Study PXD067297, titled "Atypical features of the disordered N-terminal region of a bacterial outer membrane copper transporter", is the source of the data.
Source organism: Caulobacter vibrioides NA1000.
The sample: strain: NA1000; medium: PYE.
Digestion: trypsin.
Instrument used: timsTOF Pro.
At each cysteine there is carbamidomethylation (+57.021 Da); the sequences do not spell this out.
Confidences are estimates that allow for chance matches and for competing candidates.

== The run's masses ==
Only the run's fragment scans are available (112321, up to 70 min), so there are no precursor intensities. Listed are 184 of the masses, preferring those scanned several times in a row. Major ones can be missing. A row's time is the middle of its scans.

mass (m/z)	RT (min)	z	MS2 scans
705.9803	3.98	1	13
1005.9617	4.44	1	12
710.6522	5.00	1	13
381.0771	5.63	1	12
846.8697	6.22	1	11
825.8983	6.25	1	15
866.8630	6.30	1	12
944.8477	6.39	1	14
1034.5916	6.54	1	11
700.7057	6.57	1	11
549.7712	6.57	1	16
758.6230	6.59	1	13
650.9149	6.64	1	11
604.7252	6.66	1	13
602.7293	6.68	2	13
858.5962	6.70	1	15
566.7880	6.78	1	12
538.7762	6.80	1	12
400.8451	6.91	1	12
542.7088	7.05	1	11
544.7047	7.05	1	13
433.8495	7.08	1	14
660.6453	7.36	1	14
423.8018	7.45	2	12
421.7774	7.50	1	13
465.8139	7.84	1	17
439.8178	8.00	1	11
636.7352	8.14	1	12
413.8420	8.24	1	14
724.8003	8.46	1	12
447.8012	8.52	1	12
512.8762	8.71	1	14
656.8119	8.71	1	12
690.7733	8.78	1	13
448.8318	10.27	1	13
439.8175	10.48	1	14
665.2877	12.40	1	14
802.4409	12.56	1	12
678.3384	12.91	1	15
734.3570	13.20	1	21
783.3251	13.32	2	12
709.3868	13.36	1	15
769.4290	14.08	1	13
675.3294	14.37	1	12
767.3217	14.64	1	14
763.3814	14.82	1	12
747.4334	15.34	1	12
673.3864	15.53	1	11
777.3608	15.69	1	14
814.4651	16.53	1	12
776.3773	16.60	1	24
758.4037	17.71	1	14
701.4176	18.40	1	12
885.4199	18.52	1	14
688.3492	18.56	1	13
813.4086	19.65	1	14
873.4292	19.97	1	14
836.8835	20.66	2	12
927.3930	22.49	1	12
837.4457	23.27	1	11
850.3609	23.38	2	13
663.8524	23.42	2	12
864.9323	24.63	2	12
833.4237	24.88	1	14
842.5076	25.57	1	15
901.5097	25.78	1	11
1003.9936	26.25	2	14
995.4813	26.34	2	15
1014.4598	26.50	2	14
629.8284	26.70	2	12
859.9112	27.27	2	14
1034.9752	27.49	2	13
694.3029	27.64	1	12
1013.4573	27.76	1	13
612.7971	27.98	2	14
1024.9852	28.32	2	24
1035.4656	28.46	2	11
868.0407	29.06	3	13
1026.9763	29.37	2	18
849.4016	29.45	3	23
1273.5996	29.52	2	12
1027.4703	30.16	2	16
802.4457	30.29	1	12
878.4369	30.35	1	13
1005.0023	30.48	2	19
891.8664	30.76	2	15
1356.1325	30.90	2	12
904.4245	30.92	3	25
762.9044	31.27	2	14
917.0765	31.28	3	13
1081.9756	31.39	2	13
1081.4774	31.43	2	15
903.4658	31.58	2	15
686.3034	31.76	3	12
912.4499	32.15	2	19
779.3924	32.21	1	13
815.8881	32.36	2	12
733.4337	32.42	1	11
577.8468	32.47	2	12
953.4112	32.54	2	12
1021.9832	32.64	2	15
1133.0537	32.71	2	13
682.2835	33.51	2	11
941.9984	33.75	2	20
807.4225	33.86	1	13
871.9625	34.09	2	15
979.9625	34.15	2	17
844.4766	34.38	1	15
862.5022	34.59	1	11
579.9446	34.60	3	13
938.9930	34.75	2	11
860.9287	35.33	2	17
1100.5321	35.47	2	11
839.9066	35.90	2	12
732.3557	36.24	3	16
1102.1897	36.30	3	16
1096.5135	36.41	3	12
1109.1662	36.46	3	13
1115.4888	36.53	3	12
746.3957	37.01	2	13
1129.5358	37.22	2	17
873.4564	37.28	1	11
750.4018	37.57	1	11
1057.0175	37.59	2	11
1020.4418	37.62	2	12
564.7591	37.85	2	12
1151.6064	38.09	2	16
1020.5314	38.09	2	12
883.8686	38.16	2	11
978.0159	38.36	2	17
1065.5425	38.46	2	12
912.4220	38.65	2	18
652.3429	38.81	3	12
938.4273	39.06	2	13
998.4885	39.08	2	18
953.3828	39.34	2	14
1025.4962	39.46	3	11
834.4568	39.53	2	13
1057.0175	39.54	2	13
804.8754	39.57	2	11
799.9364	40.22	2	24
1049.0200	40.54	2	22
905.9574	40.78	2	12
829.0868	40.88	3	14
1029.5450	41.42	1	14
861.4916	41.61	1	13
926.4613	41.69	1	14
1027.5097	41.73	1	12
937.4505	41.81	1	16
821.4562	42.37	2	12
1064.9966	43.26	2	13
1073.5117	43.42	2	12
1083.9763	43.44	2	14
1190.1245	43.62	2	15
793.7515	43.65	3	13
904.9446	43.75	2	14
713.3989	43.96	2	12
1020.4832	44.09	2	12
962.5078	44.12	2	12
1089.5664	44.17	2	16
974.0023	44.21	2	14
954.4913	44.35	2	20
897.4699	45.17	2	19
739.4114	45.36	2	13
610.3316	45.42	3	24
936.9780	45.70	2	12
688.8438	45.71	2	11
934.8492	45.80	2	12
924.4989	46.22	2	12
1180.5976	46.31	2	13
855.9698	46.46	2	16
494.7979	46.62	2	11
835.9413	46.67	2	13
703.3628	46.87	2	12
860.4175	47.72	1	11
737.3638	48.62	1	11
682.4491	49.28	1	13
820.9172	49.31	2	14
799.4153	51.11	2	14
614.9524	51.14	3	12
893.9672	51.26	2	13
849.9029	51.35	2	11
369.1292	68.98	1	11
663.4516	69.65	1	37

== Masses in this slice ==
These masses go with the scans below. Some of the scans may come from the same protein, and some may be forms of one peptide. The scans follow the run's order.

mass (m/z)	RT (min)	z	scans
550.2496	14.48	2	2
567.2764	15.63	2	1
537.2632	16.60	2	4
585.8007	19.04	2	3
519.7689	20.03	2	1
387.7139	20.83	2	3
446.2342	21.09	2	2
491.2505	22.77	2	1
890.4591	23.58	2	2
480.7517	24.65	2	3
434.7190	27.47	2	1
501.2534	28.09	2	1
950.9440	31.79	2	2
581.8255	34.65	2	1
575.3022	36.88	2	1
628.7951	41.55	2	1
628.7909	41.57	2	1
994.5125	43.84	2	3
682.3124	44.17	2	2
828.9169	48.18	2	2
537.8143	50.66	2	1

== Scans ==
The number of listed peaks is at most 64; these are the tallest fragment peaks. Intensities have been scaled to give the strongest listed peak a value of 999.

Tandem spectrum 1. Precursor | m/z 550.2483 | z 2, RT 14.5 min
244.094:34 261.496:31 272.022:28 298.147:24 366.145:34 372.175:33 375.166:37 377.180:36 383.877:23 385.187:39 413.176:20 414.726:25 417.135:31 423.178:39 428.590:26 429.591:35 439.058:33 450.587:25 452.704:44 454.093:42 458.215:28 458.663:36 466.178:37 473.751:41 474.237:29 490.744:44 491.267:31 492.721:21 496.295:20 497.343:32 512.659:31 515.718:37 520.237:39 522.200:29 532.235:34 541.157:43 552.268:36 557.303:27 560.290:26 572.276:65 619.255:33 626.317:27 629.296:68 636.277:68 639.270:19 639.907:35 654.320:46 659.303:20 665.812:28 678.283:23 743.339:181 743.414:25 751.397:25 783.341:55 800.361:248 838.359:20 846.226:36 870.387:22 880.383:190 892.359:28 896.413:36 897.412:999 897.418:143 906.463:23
Peak assignments: 800.361 y8+, 880.383 y9-NH3+, 743.339 y7+, 897.418 y9+, 629.296 y6+, 572.276 y5+, 783.341 y8-NH3+, 372.175 y7++, 838.359 b9-NH3+
Top candidate: AMPGNGGNRPE [99%]

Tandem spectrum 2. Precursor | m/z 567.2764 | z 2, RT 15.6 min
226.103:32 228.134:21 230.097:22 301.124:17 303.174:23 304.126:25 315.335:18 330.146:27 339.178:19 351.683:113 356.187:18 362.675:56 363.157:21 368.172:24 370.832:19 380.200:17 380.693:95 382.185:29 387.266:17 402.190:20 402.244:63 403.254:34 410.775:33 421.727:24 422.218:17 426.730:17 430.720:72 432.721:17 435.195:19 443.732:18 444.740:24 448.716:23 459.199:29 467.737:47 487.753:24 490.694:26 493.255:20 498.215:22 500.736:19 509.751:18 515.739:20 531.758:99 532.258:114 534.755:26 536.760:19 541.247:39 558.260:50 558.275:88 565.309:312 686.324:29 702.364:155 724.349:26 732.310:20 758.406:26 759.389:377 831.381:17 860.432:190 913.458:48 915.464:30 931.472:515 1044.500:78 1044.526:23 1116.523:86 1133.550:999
Peak assignments: 1133.550 precursor+, 931.472 y8+, 759.389 y6+, 565.309 y4+, 860.432 y7+, 702.364 y5+, 532.258 y9++ M+1, 351.683 y5++, 531.758 y9++, 558.275 precursor-H2O++, 1044.500 y9-H2O+, 430.720 y7++, 402.244 y3+, 913.458 y8-H2O+, 459.199 int(TGHY), 303.174 y2+, 228.134 int(VQ), 732.310 b7+, 831.381 b8+, 380.200 y6++
Top candidate: AMATGHYVQR [99%]

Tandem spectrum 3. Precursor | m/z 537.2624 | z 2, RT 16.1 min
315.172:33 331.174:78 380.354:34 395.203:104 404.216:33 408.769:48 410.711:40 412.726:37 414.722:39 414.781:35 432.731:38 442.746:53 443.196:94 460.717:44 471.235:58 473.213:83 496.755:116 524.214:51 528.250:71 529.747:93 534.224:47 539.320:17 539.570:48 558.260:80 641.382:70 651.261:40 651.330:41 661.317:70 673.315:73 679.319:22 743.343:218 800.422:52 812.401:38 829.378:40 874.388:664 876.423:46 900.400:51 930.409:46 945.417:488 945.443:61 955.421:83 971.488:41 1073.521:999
Peak assignments: 874.388 y7+, 945.417 y8+, 743.343 y6+, 395.203 y3+, 473.213 y8++, 558.260 y4+, 331.174 b3+, 528.250 precursor-H2O++, 661.317 b6-H2O+, 679.319 b6+
Top candidate: KAMANYYGR [99%]

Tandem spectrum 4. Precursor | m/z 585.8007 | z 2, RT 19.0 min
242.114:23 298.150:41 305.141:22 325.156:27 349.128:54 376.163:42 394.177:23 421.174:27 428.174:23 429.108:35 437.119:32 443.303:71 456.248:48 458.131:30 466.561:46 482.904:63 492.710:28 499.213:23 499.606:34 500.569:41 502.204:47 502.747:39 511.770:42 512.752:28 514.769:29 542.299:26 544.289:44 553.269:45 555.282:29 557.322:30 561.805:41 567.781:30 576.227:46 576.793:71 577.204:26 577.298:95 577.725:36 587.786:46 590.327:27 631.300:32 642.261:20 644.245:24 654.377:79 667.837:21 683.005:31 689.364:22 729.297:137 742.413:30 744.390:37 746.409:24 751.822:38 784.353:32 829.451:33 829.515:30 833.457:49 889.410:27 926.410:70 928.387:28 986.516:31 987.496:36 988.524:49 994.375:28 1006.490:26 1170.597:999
Peak assignments: 1170.597 precursor+, 729.297 b8+, 577.298 precursor-NH3++, 654.377 y6+, 576.793 precursor-H2O++, 456.248 y9-H2O++, 986.516 y10+, 557.322 y5+, 325.156 b4-H2O+, 1006.490 b11-H2O+, 242.114 b3+, 499.213 b6-H2O+
Top candidate: SPGTSSPDPVVK [55%]

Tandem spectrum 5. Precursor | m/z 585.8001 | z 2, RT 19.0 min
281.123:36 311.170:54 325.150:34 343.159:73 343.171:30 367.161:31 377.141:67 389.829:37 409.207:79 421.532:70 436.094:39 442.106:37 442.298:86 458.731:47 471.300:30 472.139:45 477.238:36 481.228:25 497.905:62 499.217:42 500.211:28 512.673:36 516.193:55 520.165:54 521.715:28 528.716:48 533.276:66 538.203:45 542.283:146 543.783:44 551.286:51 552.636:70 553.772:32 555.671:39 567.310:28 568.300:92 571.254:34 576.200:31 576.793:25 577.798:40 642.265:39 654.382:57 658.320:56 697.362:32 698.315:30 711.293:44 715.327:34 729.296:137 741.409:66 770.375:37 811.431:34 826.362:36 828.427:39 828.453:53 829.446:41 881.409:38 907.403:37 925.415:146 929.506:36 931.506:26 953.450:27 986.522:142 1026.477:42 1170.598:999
Peak assignments: 1170.598 precursor+, 542.283 y11++, 925.415 b10+, 986.522 y10+, 729.296 b8+, 442.298 y4+, 409.207 int(PDPV), 343.159 b4+, 533.276 y11-H2O++, 741.409 y7+, 654.382 y6+, 828.453 y8+, 711.293 b8-H2O+, 499.217 b6-H2O+, 907.403 b10-H2O+, 929.506 y9+, 826.362 b9+, 325.150 b4-H2O+, 811.431 y8-NH3+, 576.793 precursor-H2O++
Top candidate: SPGTSSPDPVVK [99%]

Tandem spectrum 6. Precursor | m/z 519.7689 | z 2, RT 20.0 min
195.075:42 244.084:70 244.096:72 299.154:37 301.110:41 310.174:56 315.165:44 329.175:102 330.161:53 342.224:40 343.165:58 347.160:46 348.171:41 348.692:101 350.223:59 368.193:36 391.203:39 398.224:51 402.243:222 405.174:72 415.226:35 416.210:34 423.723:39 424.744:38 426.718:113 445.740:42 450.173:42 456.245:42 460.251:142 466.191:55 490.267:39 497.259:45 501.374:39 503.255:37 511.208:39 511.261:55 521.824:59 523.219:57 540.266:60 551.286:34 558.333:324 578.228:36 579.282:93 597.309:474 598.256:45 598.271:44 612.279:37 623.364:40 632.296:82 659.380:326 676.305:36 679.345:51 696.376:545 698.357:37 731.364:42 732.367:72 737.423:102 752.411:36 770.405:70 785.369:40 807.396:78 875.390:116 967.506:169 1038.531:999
Peak assignments: 1038.531 precursor+, 696.376 y6+, 597.309 y5+, 967.506 y9+, 460.251 y4+, 348.692 y6++, 579.282 b6+, 807.396 b8+, 244.096 b3+, 343.165 b4+, 511.261 precursor-NH3++, 679.345 y6-NH3+, 398.224 y7++, 315.165 a4+, 299.154 y5++
Top candidate: AGDVVHLDGR [99%]

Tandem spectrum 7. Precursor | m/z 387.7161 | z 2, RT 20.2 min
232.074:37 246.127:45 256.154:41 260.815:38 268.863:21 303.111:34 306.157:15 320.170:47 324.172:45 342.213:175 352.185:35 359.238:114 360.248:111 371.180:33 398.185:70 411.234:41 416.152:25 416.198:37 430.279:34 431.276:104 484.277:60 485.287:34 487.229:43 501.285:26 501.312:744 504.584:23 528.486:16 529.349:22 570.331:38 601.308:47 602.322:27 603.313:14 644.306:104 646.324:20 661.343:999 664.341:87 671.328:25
Peak assignments: 661.343 y6+, 501.312 y5+, 342.213 y3-NH3+, 359.238 y3+, 644.306 y6-NH3+, 398.185 b4-H2O+, 246.127 a2+, 232.074 int(CA), 416.198 b4+, 303.111 int(CAA), 430.279 y4+
Top candidate: ICAALAR [95%]

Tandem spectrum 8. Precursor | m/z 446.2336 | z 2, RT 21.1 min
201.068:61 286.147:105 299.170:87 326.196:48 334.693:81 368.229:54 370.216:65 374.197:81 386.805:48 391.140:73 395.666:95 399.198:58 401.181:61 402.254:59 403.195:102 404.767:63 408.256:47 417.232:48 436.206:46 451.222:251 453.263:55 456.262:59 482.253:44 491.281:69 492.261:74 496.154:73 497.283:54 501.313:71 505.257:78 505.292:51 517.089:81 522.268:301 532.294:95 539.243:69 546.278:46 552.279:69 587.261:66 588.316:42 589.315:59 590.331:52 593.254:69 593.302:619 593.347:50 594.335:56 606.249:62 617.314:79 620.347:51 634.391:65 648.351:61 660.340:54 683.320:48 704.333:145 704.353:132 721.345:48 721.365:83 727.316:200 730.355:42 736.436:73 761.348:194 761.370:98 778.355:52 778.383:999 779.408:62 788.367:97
Peak assignments: 778.383 y7+, 593.302 y5+, 522.268 y4+, 451.222 y3+, 761.348 y7-NH3+, 704.333 y6-NH3+, 286.147 y2-H2O+, 299.170 b3+, 721.365 y6+, 588.316 b6+
Top candidate: LGQAAFER [99%]

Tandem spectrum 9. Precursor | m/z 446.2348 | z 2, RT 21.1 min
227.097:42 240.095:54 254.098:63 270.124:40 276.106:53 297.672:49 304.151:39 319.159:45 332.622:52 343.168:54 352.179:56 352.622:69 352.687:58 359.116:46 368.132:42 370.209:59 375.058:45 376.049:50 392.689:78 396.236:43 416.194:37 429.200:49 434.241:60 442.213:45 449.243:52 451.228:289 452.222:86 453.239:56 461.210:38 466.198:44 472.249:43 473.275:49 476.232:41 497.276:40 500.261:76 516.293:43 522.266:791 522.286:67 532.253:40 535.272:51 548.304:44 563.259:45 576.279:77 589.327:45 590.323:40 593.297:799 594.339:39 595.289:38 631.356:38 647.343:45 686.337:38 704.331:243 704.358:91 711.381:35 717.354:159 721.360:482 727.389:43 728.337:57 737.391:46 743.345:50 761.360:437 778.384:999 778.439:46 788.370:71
The same precursor as scan 8 and at about the same time. Shared peaks include that scan's y3+, y4+, y5+, y6+ and y7+.
Peak assignments: 778.384 y7+, 593.297 y5+, 522.266 y4+, 721.360 y6+, 761.360 y7-NH3+, 451.228 y3+, 704.331 y6-NH3+, 717.354 b7+, 576.279 y5-NH3+, 370.209 b4+, 352.179 y6-H2O++
Top candidate: LGQAAFER [99%]

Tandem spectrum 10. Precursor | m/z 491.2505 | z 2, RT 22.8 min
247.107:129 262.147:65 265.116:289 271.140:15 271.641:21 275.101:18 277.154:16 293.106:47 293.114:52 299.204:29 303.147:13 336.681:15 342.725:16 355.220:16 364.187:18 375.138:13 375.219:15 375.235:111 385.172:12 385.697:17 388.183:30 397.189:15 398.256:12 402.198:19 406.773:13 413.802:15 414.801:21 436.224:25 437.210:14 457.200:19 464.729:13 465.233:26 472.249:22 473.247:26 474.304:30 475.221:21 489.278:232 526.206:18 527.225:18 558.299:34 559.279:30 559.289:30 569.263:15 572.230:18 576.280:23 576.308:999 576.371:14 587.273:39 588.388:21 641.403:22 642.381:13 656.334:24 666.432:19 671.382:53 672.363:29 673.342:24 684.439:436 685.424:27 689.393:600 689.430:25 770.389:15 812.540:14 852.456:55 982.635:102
Peak assignments: 576.308 y5+, 689.393 y6+, 265.116 a2+, 489.278 y4+, 375.235 y3+, 262.147 y2+, 852.456 y7+, 671.382 y6-H2O+, 293.114 b2+, 558.299 y5-H2O+, 559.279 y5-NH3+, 388.183 b3-H2O+, 672.363 y6-NH3+, 472.249 y4-NH3+, 475.221 b4-H2O+, 402.198 int(SNIS), 275.101 b2-H2O+, 364.187 int(YLS), 277.154 int(YL)
Top candidate: EYLSNISR [99%]

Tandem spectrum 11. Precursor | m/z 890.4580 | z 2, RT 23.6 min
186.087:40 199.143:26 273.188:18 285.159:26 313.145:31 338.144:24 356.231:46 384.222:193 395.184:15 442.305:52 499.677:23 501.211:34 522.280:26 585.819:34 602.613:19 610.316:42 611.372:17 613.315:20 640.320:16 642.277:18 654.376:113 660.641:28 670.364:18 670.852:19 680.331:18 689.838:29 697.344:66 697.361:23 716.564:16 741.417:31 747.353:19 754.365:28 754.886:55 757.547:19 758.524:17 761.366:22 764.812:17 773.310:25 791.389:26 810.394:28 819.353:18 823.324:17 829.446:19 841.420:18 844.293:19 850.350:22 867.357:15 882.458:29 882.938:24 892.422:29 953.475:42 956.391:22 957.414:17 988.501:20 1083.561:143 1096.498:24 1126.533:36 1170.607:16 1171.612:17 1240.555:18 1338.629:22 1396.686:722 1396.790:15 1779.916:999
Compared with scan 5, this peptide measures about 609.32 Da heavier. Shared peaks include that scan's y4+, y6+ and y7+. Shifted by that mass: scan 5's b8+ to 1338.629 (b14+ here).
Peak assignments: 1779.916 precursor+, 1396.686 y14+, 384.222 b4+, 1083.561 y11+, 654.376 y6+, 697.344 b7+, 442.305 y4+, 356.231 a4+, 610.316 b6+, 186.087 int(GQ), 1126.533 b12+, 741.417 y7+, 689.838 y14-H2O++, 754.365 y15-NH3++, 199.143 b2+, 791.389 y16++, 1338.629 b14+, 680.331 b7-NH3+, 1171.612 y12+ M+1, 1170.607 y12+
Top candidate: VVGQPESPGTSSPDPVVK [90%]

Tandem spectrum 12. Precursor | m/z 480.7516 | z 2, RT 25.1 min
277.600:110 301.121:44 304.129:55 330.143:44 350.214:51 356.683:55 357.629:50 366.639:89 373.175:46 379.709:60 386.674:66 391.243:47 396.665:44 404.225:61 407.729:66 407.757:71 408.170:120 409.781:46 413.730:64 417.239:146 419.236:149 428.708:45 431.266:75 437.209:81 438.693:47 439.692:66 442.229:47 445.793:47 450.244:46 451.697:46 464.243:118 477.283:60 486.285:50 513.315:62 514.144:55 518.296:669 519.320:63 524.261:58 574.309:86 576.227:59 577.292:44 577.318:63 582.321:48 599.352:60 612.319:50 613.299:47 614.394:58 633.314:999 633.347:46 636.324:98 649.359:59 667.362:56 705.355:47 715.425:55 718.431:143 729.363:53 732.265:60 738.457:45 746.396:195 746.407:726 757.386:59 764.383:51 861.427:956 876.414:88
Peak assignments: 633.314 y5+, 861.427 y7+, 746.407 y6+, 518.296 y4+, 417.239 y3+
Top candidate: VDIDTIRE [99%]

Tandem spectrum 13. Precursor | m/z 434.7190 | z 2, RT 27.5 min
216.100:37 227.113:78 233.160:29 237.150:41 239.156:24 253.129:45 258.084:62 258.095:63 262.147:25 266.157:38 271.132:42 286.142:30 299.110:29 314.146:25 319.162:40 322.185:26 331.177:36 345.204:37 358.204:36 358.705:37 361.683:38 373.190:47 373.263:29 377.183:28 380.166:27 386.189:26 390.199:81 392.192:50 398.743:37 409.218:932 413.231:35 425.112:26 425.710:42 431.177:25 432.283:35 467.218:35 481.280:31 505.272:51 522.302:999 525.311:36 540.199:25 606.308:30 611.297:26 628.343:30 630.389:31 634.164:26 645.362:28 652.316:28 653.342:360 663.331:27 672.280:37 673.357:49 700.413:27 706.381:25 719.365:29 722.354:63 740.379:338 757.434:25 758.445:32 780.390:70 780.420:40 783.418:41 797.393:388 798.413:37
Peak assignments: 522.302 y4+, 409.218 y3+, 797.393 y7+, 653.342 y5+, 740.379 y6+, 390.199 y7-H2O++, 722.354 y6-H2O+, 505.272 y4-NH3+, 392.192 y3-NH3+, 425.710 precursor-H2O++, 361.683 y6-H2O++, 216.100 b3+, 262.147 y2+
Top candidate: AGSMLFSR [99%]

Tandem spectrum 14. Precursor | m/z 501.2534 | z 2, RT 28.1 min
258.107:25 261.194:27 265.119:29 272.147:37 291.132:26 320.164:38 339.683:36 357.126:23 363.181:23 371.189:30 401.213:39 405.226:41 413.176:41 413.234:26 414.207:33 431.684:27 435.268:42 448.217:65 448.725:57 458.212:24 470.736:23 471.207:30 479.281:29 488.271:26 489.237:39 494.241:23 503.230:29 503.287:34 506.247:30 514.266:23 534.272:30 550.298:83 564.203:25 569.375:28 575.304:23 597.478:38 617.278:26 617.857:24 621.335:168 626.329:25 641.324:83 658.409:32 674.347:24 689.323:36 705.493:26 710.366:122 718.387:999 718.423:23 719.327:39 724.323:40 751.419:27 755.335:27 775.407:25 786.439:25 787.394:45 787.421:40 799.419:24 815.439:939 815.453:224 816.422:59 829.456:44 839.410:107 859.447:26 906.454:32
Peak assignments: 718.387 y6+, 815.439 y7+, 621.335 y5+, 550.298 y4+, 641.324 int(PPADFI), 435.268 y3+
Top candidate: ADPPADFIR [99%]

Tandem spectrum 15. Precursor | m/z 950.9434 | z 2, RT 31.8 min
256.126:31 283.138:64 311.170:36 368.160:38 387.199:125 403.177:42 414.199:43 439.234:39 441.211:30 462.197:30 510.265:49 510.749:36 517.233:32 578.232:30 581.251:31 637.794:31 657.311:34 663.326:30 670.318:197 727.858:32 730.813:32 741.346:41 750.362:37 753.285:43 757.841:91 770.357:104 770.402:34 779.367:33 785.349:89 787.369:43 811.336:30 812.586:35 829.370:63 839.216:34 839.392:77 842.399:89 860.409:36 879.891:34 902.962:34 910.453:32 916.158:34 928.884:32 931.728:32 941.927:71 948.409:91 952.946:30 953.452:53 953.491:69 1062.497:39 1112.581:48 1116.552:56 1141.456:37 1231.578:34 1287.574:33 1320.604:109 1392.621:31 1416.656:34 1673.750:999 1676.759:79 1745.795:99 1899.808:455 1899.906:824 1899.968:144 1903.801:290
Peak assignments: 1673.750 y15+, 670.318 y6+, 387.199 y3+, 1320.604 y11+, 948.409 y8+, 785.349 y7+, 941.927 precursor-H2O++, 953.491 b10+, 1116.552 b11+, 510.265 b6+, 741.346 b8+, 1231.578 b12+
Top candidate: GVAPGQACVLYDPADPDR [80%]

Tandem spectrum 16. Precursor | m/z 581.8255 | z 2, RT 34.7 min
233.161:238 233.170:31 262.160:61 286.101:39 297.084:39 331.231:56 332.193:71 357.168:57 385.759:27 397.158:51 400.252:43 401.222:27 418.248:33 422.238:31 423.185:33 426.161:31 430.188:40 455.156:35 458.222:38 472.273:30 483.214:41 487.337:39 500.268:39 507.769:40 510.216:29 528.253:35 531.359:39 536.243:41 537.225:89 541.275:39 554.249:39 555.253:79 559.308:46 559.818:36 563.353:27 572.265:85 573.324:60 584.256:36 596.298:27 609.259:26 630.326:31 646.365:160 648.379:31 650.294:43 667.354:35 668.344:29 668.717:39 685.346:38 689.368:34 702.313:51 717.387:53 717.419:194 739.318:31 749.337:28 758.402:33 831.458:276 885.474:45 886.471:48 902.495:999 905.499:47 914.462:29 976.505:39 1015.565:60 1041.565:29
Peak assignments: 902.495 y9+, 831.458 y8+, 233.161 a2+, 717.419 y7+, 646.365 y6+, 332.193 b3+, 573.324 precursor-NH3++, 1015.565 y10+, 331.231 y3+, 702.313 b7-NH3+, 886.471 y9-NH3+ M+1, 885.474 y9-NH3+, 531.359 y5+
Top candidate: FIANADSILAK [99%]

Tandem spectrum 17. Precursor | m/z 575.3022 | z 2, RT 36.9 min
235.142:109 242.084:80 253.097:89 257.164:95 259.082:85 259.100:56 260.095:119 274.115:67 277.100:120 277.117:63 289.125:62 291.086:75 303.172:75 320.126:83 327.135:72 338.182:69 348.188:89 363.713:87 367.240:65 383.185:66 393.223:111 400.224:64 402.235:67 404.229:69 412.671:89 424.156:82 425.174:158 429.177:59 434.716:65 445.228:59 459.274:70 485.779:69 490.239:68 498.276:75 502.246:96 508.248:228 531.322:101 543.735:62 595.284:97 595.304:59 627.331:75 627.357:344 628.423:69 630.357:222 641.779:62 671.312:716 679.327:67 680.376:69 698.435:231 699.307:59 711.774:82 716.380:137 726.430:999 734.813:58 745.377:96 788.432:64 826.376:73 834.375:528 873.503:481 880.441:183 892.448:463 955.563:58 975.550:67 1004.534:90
Peak assignments: 726.430 b6+, 873.503 b7+, 627.357 b5+, 277.100 y2+, 363.713 b6++, 367.240 b3+
Top candidate: RLPPYVFEE [90%]

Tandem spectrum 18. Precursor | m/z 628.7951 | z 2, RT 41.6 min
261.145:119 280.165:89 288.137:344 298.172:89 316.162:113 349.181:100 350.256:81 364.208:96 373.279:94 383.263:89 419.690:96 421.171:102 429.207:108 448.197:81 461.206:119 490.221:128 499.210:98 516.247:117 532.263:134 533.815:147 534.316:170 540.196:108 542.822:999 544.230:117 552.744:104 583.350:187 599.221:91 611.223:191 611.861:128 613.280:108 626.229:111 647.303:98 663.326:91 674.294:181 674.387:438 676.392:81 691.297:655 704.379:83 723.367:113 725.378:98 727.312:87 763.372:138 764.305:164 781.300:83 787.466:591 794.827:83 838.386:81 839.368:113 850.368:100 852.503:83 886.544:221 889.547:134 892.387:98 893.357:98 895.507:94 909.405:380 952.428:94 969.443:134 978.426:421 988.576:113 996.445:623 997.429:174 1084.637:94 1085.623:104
Peak assignments: 691.297 b6+, 996.445 b9+, 978.426 b9-H2O+, 909.405 b8+, 261.145 y2+, 544.230 b5+, 429.207 b4+, 892.387 b8-NH3+, 419.690 b7++, 838.386 b7+
Top candidate: KADNDFFASLE [98%]

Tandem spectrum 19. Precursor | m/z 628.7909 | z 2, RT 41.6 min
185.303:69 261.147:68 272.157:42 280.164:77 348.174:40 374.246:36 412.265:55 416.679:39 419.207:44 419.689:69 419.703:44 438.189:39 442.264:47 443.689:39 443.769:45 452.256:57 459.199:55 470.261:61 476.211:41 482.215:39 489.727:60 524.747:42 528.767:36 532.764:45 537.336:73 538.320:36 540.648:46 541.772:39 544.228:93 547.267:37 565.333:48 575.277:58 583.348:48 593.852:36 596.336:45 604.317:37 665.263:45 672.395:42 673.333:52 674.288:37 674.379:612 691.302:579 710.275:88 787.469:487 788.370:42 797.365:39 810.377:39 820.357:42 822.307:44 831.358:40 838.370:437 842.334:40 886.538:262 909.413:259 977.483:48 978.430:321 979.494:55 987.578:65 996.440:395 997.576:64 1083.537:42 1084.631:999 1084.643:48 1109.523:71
Same precursor as scan 18 and at about the same time. Recurring here: scan 18's b5+, b6+, b7+, b7++, b8+, b9+ and y2+.
Peak assignments: 691.302 b6+, 838.370 b7+, 996.440 b9+, 978.430 b9-H2O+, 909.413 b8+, 544.228 b5+, 1109.523 b10+, 419.689 b7++, 261.147 y2+, 419.207 y4+, 272.157 int(ASL), 820.357 b7-H2O+, 348.174 y3+, 810.377 a7+
Top candidate: KADNDFFASLE [99%]

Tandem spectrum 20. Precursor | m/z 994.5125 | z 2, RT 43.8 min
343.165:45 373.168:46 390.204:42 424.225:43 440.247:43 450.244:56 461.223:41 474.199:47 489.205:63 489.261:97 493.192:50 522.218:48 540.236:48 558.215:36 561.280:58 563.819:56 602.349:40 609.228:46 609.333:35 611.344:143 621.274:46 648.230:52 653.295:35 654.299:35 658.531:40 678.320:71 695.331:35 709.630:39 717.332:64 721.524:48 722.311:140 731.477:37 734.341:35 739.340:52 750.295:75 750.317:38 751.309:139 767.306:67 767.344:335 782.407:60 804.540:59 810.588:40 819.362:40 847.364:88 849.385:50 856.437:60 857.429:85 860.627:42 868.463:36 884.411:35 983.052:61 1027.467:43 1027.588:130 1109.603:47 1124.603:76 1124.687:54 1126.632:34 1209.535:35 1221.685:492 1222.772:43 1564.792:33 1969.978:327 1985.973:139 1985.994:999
Peak assignments: 1221.685 y12+, 767.344 b6+, 611.344 y12++, 1027.588 y10+, 489.261 y5+, 847.364 b7-NH3+, 856.437 y16++, 739.340 a6+, 373.168 y4-NH3+, 343.165 int(QVD), 424.225 b3+, 390.204 y4+, 602.349 y12-H2O++, 750.317 b6-NH3+, 653.295 b5+, 1564.792 y15+
Top candidate: IYFDNNPPPSILQVDGAK [90%]

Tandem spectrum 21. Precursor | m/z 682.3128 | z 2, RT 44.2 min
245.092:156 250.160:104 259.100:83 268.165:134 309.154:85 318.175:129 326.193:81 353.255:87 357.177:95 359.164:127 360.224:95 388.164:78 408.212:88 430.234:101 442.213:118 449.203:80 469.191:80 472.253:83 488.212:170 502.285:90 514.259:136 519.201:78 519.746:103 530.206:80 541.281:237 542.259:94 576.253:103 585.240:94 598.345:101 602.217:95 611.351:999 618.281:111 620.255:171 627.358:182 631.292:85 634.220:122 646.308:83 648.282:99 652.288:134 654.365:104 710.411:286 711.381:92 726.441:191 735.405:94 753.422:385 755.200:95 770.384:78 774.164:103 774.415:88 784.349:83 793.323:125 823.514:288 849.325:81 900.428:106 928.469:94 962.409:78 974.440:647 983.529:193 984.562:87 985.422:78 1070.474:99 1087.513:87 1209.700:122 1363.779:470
Peak assignments: 974.440 b9+, 618.281 b6+, 1087.513 b10+
Top candidate: VGAQMMLDQLEE [45%]

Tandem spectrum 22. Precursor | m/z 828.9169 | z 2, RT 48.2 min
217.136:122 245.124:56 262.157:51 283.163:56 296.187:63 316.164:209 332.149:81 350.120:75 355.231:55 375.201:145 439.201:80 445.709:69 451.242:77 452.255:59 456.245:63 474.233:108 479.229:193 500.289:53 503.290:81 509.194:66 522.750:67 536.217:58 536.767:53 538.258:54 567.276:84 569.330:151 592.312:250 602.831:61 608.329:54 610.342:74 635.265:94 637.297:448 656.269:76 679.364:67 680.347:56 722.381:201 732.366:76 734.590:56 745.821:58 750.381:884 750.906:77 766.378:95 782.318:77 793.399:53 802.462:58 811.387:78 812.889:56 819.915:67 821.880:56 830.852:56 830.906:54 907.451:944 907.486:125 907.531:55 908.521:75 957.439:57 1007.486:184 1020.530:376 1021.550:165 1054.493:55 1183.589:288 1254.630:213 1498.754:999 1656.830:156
Peak assignments: 1498.754 y13+, 907.451 y8+, 750.381 b7+, 637.297 b6+, 1020.530 y9+, 1183.589 y10+, 592.312 y10++, 1254.630 y11+, 316.164 int(PFA), 722.381 a7+, 479.229 int(PFAY), 1656.830 precursor+, 474.233 b5+, 732.366 b7-H2O+, 445.709 y8-NH3++, 819.915 precursor-H2O++, 608.329 y5+, 793.399 y14++
Top candidate: ASPFAYLPSDLYGQK [99%]

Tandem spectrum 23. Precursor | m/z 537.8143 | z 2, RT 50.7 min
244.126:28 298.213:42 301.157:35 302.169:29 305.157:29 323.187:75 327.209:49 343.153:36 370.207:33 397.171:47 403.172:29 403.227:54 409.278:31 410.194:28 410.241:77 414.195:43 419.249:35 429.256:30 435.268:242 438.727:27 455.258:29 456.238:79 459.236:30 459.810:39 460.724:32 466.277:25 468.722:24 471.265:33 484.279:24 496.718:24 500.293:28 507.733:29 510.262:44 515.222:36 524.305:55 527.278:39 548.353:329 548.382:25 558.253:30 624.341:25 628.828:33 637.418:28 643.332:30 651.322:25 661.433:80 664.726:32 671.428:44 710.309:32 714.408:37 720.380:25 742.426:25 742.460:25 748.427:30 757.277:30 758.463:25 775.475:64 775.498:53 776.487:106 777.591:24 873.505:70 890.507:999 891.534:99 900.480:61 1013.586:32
Peak assignments: 890.507 y7+, 548.353 y4+, 435.268 y3+, 661.433 y5+, 456.238 int(IDNL), 775.475 y6+, 397.171 b4-NH3+, 414.195 b4+, 527.278 b5+, 305.157 y2-NH3+
Top candidate: AIDNLLLFR [99%]

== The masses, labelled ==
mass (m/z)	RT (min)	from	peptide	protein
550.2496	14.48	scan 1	AMPGNGGNRPE	mnmA
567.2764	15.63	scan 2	AMATGHYVQR	mnmA
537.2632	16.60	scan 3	KAMANYYGR	Aminotransferase (A0A0H3C7C8)
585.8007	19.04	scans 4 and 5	SPGTSSPDPVVK	tolA
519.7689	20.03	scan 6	AGDVVHLDGR	mnmA
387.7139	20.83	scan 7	ICAALAR	Aminotransferase (A0A0H3C7C8)
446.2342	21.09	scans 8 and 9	LGQAAFER	tipF
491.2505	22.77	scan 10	EYLSNISR	Aminotransferase (A0A0H3C7C8)
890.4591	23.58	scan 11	VVGQPESPGTSSPDPVVK	tolA
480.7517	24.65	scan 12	VDIDTIRE	tipF
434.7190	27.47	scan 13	AGSMLFSR	Aminotransferase (A0A0H3C7C8)
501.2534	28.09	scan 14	ADPPADFIR	tipF
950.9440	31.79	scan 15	GVAPGQACVLYDPADPDR (uncertain)	mnmA, if the peptide is right
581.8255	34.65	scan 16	FIANADSILAK	Aminotransferase (A0A0H3C7C8)
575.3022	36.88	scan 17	RLPPYVFEE	Aminotransferase (A0A0H3C7C8)
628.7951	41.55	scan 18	KADNDFFASLE	tolA
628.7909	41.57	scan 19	KADNDFFASLE	tolA
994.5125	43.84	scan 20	IYFDNNPPPSILQVDGAK	Aminotransferase (A0A0H3C7C8)
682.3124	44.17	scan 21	VGAQMMLDQLEE (only a guess)	tipF, if the peptide is right
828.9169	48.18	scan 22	ASPFAYLPSDLYGQK	tolA
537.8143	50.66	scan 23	AIDNLLLFR	tipF

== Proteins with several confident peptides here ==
- Scans 1, 2 and 6: 3 peptides of tRNA-specific 2-thiouridylase MnmA (mnmA, P58074). These scans cover residues 130-150 and 230-239 of its 383 residues. Scan 15 may belong here too.
- Scans 3, 7, 10, 13, 16, 17 and 20: 7 peptides of Aminotransferase (CCNA_01446, A0A0H3C7C8). These scans cover residues 10-18, 76-84, 151-158, 211-228, 257-263, 336-343 and 388-398 of its 406 residues.
- Scans 5, 11, 18, 19 and 22: 4 peptides of TolA protein (tolA, A0A0H3CD06). These scans cover residues 121-131, 213-230 and 243-257 of its 270 residues. Scan 4 may belong here too.
- Scans 8, 9, 12, 14 and 23: 4 peptides of Cyclic-di-GMP phosphodiesterase, flagellum assembly factor TipF (tipF, A0A0H3C7P6). These scans cover residues 93-100, 241-249, 302-309 and 434-442 of its 452 residues. Scan 21 may belong here too.